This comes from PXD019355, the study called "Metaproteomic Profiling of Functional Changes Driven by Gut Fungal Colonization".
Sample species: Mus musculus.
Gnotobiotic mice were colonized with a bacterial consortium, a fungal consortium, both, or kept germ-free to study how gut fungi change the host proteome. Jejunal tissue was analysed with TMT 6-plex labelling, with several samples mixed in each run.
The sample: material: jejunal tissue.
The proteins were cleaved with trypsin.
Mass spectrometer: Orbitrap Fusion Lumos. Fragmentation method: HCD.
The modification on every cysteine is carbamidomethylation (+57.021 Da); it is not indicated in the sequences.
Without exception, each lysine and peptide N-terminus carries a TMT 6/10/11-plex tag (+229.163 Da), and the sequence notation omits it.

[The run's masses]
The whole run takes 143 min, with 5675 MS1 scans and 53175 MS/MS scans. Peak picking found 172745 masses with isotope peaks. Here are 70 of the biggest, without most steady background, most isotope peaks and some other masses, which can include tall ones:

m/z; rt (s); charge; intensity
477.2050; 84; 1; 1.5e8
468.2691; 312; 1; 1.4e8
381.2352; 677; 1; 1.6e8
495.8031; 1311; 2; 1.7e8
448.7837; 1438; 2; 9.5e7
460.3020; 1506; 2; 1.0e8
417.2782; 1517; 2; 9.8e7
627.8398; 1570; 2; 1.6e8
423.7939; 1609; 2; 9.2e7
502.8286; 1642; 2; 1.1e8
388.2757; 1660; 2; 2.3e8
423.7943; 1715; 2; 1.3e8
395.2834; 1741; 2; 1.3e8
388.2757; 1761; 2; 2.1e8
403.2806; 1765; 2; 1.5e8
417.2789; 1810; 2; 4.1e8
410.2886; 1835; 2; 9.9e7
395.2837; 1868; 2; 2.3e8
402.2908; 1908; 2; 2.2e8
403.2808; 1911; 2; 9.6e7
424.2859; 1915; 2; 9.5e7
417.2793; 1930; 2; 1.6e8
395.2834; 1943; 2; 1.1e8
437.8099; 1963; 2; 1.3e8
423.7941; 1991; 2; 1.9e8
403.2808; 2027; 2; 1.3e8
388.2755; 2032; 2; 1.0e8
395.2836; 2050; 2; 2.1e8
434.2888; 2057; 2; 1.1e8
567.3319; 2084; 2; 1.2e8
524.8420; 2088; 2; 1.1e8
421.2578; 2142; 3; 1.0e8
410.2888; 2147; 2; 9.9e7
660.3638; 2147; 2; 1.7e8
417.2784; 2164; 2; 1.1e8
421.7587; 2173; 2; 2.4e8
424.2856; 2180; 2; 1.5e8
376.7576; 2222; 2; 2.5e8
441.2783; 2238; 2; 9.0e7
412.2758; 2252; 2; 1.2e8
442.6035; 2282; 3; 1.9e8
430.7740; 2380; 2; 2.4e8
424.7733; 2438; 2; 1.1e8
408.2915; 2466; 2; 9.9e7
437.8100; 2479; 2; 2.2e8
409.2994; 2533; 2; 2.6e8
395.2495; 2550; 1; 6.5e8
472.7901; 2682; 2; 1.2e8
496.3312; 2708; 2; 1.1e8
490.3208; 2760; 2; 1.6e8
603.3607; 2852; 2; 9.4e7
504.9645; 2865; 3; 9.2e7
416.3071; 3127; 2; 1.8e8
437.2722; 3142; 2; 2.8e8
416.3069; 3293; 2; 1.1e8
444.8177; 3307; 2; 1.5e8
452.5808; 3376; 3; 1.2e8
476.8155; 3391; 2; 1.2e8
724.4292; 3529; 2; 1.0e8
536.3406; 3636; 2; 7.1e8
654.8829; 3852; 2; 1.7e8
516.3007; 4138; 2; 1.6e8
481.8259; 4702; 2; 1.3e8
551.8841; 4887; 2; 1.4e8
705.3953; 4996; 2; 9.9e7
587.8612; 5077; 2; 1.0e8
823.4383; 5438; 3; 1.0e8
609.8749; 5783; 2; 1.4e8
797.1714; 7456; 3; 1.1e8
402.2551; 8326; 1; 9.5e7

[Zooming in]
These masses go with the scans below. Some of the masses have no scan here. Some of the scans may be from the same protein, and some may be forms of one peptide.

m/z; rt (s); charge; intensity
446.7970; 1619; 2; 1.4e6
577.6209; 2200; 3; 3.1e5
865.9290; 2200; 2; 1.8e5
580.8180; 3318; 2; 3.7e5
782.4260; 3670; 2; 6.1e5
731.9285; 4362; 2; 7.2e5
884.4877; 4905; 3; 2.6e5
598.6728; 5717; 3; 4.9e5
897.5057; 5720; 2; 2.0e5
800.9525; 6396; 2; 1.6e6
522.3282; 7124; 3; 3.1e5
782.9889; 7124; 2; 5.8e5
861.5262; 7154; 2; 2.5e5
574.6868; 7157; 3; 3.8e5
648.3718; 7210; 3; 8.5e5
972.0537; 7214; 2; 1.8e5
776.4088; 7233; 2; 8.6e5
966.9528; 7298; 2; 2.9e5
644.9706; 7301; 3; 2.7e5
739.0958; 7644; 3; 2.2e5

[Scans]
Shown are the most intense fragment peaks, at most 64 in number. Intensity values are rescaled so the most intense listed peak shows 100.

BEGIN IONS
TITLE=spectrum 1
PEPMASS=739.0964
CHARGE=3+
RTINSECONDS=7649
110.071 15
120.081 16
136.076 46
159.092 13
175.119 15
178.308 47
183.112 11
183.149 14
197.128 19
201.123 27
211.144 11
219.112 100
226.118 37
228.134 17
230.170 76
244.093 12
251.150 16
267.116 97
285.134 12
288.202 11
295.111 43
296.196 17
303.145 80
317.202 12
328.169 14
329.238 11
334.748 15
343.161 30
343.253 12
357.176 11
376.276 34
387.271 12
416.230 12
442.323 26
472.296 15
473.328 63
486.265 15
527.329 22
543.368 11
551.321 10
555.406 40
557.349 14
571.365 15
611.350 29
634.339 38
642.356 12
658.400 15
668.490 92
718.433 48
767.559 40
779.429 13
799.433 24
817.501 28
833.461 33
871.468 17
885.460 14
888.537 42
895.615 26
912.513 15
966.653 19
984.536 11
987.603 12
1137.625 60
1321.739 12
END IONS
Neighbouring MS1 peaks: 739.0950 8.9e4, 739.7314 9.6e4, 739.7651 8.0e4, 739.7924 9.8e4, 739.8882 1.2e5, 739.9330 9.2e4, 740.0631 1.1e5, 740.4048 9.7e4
Peak annotations: imm(F) = 120.08; whole tag = 230.17; b1 = 343.25; y1 = 376.28; b2 = 472.30; y2 = 473.33; a3 = 543.37; b3 = 571.37; b4 = 718.43; b5 = 817.50; b6 = 888.54; b7 = 987.60
Proposed sequence: LEVFVAVLDINDNAPK, 0.99
Protein: Cadherin-related family member 5 (Cdhr5, Q8VHF2)

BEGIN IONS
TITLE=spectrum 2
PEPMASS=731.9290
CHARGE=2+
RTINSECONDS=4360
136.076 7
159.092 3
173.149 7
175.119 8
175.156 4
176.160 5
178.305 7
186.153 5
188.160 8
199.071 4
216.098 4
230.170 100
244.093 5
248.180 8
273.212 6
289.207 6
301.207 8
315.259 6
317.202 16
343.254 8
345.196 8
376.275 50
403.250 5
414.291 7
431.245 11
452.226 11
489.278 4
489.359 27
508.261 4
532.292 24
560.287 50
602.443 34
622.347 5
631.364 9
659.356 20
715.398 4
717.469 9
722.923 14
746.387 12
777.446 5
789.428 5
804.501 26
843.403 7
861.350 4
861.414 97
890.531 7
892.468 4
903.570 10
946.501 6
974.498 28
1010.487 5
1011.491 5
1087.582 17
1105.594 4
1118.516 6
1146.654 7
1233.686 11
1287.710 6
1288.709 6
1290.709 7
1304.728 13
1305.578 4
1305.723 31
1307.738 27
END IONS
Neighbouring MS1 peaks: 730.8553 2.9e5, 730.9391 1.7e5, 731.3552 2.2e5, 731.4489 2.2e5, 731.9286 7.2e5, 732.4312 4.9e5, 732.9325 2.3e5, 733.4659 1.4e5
Peak annotations: internal-NE-CO = 216.10; whole tag = 230.17; internal-NE = 244.09; a1 = 289.21; b1 = 317.20; y1 = 376.28; a2 = 403.25; b2 = 431.25; y2 = 489.36; a3 = 532.29; b3 = 560.29; y3 = 602.44; a4 = 631.36; b4 = 659.36; y4 = 717.47; parent-H2O++ = 722.92; b5 = 746.39; y5 = 804.50; b6-H2O = 843.40; b6 = 861.41; y6 = 903.57; a7 = 946.50; b7 = 974.50; b8 = 1087.58; y8 = 1146.65
Proposed sequence: SNEVSDILK, 0.99
Protein: Caspase-1 (Casp1, P29452)

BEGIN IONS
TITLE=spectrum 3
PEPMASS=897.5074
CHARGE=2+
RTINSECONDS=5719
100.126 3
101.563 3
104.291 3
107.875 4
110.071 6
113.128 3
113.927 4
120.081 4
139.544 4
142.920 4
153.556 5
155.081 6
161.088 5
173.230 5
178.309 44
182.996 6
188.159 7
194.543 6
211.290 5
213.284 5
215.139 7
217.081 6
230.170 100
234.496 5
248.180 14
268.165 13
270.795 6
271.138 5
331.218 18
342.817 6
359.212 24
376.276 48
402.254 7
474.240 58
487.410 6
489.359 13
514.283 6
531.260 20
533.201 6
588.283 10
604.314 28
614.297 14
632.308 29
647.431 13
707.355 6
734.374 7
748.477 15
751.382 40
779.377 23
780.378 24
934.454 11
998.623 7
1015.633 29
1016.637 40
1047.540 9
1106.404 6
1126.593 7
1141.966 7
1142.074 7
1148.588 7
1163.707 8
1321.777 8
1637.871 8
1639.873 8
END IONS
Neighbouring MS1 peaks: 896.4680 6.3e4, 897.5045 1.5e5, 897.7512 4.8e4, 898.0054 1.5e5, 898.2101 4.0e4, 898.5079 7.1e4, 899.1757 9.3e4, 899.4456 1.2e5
Peak annotations: imm(F) = 120.08; whole tag = 230.17; internal-PGL = 268.17; a1 = 331.22; b1 = 359.21; y1 = 376.28; b2 = 474.24; y2 = 489.36; b3 = 531.26; a4 = 604.31; b4-H2O = 614.30; b4 = 632.31; y4 = 647.43; y5 = 748.48; a5 = 751.38; b5 = 779.38; y8 = 1015.63
Proposed sequence: EDGTFPGLTGTLK, 0.99
Protein: Caspase-1 (Casp1, P29452)

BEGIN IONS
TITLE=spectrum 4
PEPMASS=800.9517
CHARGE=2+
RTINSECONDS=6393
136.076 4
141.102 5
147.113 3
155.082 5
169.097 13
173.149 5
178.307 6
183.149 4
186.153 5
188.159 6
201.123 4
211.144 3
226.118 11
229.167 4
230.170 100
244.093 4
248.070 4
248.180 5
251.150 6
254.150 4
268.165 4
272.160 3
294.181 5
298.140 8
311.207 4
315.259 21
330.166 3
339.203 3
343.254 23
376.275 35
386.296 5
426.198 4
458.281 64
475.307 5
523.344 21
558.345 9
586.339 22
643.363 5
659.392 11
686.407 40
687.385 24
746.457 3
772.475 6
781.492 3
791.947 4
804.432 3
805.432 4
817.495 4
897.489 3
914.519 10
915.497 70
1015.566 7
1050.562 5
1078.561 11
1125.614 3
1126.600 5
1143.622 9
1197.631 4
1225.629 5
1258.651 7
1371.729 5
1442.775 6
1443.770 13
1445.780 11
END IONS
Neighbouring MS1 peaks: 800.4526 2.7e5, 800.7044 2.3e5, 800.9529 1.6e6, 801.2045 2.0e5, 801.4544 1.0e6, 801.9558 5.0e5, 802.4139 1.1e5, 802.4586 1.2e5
Peak annotations: imm(Y) = 136.08; whole tag = 230.17; internal-DQ = 244.09; a1 = 315.26; internal-TLD = 330.17; b1 = 343.25; y1 = 376.28; b2 = 458.28; y2 = 523.34; a3 = 558.35; b3 = 586.34; a4 = 659.39; y3 = 686.41; b4 = 687.39; parent-H2O++ = 791.95; b6-H2O = 897.49; y5 = 914.52; b6 = 915.50; y6 = 1015.57; a7 = 1050.56; b7 = 1078.56; y7-H2O = 1125.61; y7-NH3 = 1126.60; y7 = 1143.62; a8 = 1197.63; b8 = 1225.63; y8 = 1258.65
Proposed sequence: LDQTLDYFK, 0.99
Protein: Cadherin-related family member 5 (Cdhr5, Q8VHF2)

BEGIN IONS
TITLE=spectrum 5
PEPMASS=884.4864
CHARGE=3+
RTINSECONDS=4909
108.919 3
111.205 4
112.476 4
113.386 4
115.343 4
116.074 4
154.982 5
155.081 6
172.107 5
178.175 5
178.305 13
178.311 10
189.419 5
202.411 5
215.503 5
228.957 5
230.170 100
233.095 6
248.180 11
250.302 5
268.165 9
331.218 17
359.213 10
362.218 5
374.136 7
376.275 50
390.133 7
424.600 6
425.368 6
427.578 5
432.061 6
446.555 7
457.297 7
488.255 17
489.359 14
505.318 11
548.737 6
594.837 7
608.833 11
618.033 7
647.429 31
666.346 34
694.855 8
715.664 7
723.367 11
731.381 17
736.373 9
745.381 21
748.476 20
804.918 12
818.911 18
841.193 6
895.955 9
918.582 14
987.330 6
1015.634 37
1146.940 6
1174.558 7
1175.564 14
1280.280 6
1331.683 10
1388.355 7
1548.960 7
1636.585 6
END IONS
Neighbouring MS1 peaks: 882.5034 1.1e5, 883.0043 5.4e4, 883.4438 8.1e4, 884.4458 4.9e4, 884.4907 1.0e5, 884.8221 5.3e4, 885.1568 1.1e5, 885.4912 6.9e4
Against scan 3, the neutral mass is about 857.44 Da heavier. Recurring here: that scan's b1, y1, y2, y4, y5 and y8. Moved by the same mass: scan 3's b2 to 1331.68 (b7 here).
Peak annotations: internal-PG = 155.08; whole tag = 230.17; internal-PGL = 268.17; a1 = 331.22; b1 = 359.21; y1 = 376.28; b2 = 488.26; y2 = 489.36; b6++ = 608.83; y4 = 647.43; b7++ = 666.35; b8++ = 694.86; b9-H2O++ = 736.37; b9++ = 745.38; y5 = 748.48; b10++ = 818.91; b12++ = 895.96; y7 = 918.58; y8 = 1015.63; b7 = 1331.68
Proposed sequence: EEQNKEDGTFPGLTGTLK, 0.99
Protein: Caspase-1 (Casp1, P29452)

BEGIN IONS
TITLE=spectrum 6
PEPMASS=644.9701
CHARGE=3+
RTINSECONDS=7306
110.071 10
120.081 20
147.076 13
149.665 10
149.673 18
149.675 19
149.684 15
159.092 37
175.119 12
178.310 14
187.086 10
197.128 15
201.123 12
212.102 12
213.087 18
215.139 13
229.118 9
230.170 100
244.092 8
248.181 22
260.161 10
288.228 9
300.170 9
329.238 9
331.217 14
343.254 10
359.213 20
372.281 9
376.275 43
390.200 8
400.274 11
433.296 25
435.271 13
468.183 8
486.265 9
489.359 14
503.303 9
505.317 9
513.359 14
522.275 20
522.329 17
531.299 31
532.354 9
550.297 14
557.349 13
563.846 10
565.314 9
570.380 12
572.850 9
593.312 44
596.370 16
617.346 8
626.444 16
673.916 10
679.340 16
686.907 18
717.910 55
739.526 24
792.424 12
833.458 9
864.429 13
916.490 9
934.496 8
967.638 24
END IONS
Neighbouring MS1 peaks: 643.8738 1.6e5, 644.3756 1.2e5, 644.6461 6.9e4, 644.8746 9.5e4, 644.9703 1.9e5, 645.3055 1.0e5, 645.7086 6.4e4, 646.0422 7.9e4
Peak annotations: imm(F) = 120.08; imm(W) = 159.09; y1 = 175.12; whole tag = 230.17; a1 = 331.22; b1 = 359.21; y3 = 435.27; b2 = 522.28; y4 = 550.30; a3 = 565.31; b3 = 593.31; y5 = 679.34; y6 = 792.42
Proposed sequence: EYAWSCDLEDIFR, 0.99
Protein: Caspase-1 (Casp1, P29452)

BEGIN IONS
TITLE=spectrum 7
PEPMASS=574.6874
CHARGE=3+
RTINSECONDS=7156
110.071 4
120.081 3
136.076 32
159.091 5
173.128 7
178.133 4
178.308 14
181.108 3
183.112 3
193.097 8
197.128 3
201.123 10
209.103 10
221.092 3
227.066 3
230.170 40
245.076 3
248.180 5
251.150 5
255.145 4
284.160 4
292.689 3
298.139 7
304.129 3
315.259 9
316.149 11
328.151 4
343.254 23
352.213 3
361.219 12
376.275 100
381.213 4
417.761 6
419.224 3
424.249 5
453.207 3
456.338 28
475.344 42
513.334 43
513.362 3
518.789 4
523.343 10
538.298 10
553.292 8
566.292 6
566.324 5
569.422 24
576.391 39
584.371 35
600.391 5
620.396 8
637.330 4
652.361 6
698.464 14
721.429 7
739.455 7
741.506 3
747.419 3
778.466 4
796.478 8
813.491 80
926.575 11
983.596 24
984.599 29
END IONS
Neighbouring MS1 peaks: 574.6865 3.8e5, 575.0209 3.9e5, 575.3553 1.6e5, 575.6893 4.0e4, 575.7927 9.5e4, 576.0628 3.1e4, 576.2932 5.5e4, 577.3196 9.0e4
Peak annotations: imm(Y) = 136.08; internal-TV-CO = 173.13; internal-TV-H2O = 183.11; internal-GY-CO = 193.10; internal-TV = 201.12; internal-GY = 221.09; internal-ED-H2O = 227.07; whole tag = 230.17; internal-ED = 245.08; a1 = 315.26; b1 = 343.25; y1 = 376.28; b2 = 456.34; y2 = 475.34; b3 = 569.42; y3 = 576.39; b4 = 698.46; y4 = 739.46; y5-H2O = 778.47; y5 = 796.48; b5 = 813.49; b6 = 926.58; b7 = 983.60; b7 13C = 984.60
Proposed sequence: LLLEDLGYTVK, 0.99
Protein: Caspase-1 (Casp1, P29452)

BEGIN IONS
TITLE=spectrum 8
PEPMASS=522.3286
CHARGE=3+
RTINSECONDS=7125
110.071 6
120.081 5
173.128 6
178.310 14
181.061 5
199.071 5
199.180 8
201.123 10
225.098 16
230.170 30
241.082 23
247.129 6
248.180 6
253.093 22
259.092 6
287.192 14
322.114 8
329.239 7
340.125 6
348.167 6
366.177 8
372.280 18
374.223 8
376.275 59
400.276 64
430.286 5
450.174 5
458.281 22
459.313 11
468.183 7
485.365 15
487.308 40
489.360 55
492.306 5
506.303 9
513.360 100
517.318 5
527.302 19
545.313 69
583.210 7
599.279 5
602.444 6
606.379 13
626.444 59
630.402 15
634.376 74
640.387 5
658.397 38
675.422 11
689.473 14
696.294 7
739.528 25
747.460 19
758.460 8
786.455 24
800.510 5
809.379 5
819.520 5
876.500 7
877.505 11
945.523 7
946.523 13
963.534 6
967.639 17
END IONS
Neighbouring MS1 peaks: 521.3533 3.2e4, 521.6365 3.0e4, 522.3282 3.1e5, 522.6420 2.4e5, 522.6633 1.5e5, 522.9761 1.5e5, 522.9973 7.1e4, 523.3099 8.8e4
Peak annotations: imm(F) = 120.08; whole tag = 230.17; b1 = 287.19; b2 = 374.22; y1 = 376.28; a3 = 459.31; b3 = 487.31; y2 = 489.36; y3 = 602.44; a4 = 606.38; b4 = 634.38; y4 = 689.47; b5 = 747.46; y5-H2O = 800.51; b6 = 876.50; b7-H2O = 945.52; b7 = 963.53
Proposed sequence: GSLFIESLIK, 0.99
Protein: Caspase-1 (Casp1, P29452)

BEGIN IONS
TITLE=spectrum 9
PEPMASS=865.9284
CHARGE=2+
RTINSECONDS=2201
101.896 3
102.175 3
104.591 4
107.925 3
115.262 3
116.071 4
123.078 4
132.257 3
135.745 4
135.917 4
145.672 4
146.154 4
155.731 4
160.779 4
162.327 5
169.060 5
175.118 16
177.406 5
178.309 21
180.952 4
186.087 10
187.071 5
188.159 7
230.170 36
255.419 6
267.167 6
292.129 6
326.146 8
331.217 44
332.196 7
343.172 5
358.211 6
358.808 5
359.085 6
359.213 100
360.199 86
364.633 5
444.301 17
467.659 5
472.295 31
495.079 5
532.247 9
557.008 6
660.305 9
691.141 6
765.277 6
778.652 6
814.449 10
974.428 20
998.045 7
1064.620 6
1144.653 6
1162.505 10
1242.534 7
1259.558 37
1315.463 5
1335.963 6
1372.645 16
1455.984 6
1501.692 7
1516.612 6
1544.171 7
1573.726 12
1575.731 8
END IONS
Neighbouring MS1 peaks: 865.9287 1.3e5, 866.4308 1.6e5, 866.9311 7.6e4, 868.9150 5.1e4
Peak annotations: internal-GE-H2O = 169.06; y1 = 175.12; internal-QG = 186.09; internal-GE = 187.07; whole tag = 230.17; a1 = 331.22; y3-NH3 = 343.17; b1 = 359.21; y3 = 360.20; a2 = 444.30; b2 = 472.30; y5 = 532.25; y6 = 660.31; b6 = 814.45; y10 = 974.43; y12 = 1162.51; y13-NH3 = 1242.53; y13 = 1259.56; y14 = 1372.65
Proposed sequence: ELPSTGAGEQGDGQR, 0.99
Protein: a variant or close relative of Cadherin-related family member 5 (Cdhr5, Q8VHF2)

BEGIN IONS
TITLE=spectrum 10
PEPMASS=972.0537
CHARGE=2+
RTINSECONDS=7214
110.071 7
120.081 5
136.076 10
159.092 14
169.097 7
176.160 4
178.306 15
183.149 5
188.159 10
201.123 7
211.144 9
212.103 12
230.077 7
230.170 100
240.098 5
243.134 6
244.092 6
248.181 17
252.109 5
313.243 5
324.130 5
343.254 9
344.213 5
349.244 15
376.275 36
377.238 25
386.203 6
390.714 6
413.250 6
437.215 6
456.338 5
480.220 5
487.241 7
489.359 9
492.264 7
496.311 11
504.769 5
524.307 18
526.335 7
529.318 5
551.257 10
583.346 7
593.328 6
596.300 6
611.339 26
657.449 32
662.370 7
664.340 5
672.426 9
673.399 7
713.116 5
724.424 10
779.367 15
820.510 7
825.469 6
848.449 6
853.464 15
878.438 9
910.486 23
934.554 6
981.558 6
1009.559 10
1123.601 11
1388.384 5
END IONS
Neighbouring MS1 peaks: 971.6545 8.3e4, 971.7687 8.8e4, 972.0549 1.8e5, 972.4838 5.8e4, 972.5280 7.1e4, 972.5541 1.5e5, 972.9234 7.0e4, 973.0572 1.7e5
Peak annotations: imm(F) = 120.08; imm(Y) = 136.08; internal-PA = 169.10; internal-SL = 201.12; whole tag = 230.17; internal-LE = 243.13; a1 = 349.24; y1 = 376.28; b1 = 377.24; y2 = 489.36; a2 = 496.31; b2 = 524.31; a3 = 583.35; b3-H2O = 593.33; b3 = 611.34; y4 = 657.45; b4 = 724.42; y5 = 820.51; a5 = 825.47; b5 = 853.46; b6 = 910.49; y6 = 934.55; a7 = 981.56; b7 = 1009.56; b8 = 1123.60
Proposed sequence: FFSLEGVNYPALK, 0.99
Protein: Cadherin-related family member 5 (Cdhr5, Q8VHF2)

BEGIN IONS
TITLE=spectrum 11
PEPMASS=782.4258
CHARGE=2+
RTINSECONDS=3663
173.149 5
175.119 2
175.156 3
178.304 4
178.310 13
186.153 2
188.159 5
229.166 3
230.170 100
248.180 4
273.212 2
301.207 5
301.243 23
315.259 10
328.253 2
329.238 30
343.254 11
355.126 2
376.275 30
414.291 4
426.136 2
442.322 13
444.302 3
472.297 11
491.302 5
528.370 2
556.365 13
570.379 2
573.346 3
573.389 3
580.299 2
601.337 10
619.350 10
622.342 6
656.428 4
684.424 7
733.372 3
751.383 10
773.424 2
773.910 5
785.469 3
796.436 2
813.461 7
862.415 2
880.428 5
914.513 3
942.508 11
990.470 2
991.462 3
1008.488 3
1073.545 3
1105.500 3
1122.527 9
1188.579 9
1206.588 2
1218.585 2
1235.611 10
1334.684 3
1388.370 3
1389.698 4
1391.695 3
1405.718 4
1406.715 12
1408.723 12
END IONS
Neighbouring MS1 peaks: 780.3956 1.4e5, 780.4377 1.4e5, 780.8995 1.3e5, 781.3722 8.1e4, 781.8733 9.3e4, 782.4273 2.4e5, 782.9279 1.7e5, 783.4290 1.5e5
Peak annotations: whole tag = 230.17; a1 = 301.24; b1 = 329.24; y1 = 376.28; b2 = 442.32; y2 = 491.30; a3 = 528.37; b3 = 556.37; y3 = 622.34; a4 = 656.43; b4 = 684.42; y4-H2O = 733.37; y4 = 751.38; parent-H2O++ = 773.42; parent-NH3++ = 773.91; a5 = 785.47; b5-NH3 = 796.44; b5 = 813.46; y5-H2O = 862.42; y5 = 880.43; a6 = 914.51; b6 = 942.51; y6-H2O = 990.47; y6-NH3 = 991.46; y6 = 1008.49; b7 = 1073.55; y7-NH3 = 1105.50; y7 = 1122.53; b8 = 1188.58; y8-NH3 = 1218.59; y8 = 1235.61
Proposed sequence: VLNQEEMDK, 0.99
Protein: Caspase-1 (Casp1, P29452)

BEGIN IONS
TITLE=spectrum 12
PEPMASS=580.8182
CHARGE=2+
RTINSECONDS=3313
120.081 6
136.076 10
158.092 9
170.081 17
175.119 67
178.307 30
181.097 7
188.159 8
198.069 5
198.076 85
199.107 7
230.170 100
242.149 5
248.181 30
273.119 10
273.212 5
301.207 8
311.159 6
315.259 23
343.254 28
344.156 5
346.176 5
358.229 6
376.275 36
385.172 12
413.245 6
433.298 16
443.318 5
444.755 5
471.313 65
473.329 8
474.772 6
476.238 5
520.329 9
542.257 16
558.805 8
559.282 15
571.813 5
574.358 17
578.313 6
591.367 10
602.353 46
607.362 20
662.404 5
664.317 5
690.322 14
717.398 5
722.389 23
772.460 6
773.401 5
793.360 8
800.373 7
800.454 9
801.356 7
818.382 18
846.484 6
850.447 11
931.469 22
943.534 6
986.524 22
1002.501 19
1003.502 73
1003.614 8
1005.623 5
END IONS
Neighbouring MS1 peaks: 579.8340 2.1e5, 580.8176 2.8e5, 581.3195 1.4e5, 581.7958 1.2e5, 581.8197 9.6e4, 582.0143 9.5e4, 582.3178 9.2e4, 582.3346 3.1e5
Peak annotations: y1-NH3 = 158.09; y1 = 175.12; whole tag = 230.17; y2-NH3 = 273.12; a1 = 315.26; b1 = 343.25; y3-NH3 = 344.16; internal-PTAD = 385.17; a2 = 443.32; b2 = 471.31; y5-NH3 = 542.26; y5 = 559.28; parent-H2O++ = 571.81; a3 = 574.36; b3 = 602.35; y6 = 690.32; a5 = 772.46; y7-H2O = 800.37; b5 = 800.45; y7-NH3 = 801.36; y7 = 818.38; b7 = 986.52
Proposed sequence: LQMPTADR, 0.98
Protein: Caspase-1 (Casp1, P29452)

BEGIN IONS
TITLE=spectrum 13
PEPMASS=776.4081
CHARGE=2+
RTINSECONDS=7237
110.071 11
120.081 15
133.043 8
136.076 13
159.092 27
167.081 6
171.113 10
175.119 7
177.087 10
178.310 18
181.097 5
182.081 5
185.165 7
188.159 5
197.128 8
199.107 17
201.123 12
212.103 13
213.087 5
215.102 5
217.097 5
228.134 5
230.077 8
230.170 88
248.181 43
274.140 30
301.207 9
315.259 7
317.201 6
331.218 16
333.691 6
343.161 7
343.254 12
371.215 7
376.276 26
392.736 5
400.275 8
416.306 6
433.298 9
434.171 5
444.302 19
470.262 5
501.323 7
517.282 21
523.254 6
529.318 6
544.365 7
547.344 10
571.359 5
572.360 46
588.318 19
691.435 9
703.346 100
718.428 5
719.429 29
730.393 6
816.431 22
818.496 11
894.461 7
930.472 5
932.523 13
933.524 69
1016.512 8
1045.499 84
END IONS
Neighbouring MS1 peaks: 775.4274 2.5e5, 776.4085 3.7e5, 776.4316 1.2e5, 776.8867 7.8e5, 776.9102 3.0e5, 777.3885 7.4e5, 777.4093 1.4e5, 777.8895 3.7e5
Peak annotations: imm(Y) = 136.08; y1 = 182.08; whole tag = 230.17; b1 = 301.21; internal-DIN = 343.16; b3 = 517.28; b4 = 588.32; b5 = 703.35; b6 = 816.43; b7 = 930.47; b8 = 1045.50
Proposed sequence: ATDADINDILVY, 0.99
Protein: Cadherin-related family member 5 (Cdhr5, Q8VHF2)

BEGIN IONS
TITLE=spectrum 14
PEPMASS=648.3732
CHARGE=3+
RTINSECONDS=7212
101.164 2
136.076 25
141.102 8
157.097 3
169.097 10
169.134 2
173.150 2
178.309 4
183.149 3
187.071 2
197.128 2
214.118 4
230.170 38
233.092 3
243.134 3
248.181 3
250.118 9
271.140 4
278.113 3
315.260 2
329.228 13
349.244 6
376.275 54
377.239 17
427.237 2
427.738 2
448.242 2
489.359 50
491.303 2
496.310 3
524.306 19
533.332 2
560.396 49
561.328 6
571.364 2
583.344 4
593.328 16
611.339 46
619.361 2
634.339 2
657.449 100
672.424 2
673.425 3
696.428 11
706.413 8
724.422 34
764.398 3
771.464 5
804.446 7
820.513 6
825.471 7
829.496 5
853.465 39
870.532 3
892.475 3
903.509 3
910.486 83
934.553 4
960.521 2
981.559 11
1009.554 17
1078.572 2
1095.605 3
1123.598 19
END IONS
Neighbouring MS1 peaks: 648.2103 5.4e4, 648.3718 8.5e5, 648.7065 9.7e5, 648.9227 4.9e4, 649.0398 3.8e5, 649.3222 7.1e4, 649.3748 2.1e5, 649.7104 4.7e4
The same neutral mass as scan 10, in a different charge state and at about the same time. Recurring here: that scan's b6, b7, b8, y1, y2, y4, y5 and y6.
Peak annotations: imm(Y) = 136.08; internal-PA-CO = 141.10; internal-GV = 157.10; internal-PA = 169.10; internal-EG = 187.07; internal-VN = 214.12; whole tag = 230.17; internal-LE = 243.13; internal-NY-CO = 250.12; internal-GVN = 271.14; internal-NY = 278.11; y4++ = 329.23; a1 = 349.24; y1 = 376.28; b1 = 377.24; y2 = 489.36; a2 = 496.31; b2 = 524.31; y3 = 560.40; a3 = 583.34; b3-H2O = 593.33; b3 = 611.34; y4 = 657.45; a4 = 696.43; b4-H2O = 706.41; b4 = 724.42; y5 = 820.51; a5 = 825.47; b5 = 853.47; b6-H2O = 892.48; b6 = 910.49; y6 = 934.55; a7 = 981.56; b7 = 1009.55; a8 = 1095.61; b8 = 1123.60
Proposed sequence: FFSLEGVNYPALK, 0.99
Protein: Cadherin-related family member 5 (Cdhr5, Q8VHF2)

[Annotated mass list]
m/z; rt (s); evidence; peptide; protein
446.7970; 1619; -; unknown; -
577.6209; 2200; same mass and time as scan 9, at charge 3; ELPSTGAGEQGDGQR; a variant or close relative of Cdhr5
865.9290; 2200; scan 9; ELPSTGAGEQGDGQR; a variant or close relative of Cdhr5
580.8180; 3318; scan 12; LQMPTADR; Casp1
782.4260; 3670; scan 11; VLNQEEMDK; Casp1
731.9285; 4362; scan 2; SNEVSDILK; Casp1
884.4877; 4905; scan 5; EEQNKEDGTFPGLTGTLK; Casp1
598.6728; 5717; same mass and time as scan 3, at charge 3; EDGTFPGLTGTLK; Casp1
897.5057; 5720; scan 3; EDGTFPGLTGTLK; Casp1
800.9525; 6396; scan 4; LDQTLDYFK; Cdhr5
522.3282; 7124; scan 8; GSLFIESLIK; Casp1
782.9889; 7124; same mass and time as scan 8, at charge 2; GSLFIESLIK; Casp1
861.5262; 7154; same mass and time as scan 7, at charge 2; LLLEDLGYTVK; Casp1
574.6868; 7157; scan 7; LLLEDLGYTVK; Casp1
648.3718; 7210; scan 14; FFSLEGVNYPALK; Cdhr5
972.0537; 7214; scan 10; FFSLEGVNYPALK; Cdhr5
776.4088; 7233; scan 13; ATDADINDILVY; Cdhr5
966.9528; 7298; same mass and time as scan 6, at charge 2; EYAWSCDLEDIFR; Casp1
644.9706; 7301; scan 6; EYAWSCDLEDIFR; Casp1
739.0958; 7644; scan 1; LEVFVAVLDINDNAPK; Cdhr5

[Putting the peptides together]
- Scans 1, 4, 9, 10, 13 and 14: 5 peptides of Cadherin-related family member 5 (Cdhr5, Q8VHF2) or of its close relatives.
- Scans 2, 3, 5, 6, 7, 8, 11 and 12: 8 peptides of Caspase-1 (Casp1, P29452). These scans cover residues 34-42, 116-133, 190-200, 248-256, 344-353, 357-369 and 382-389 of its 402 residues.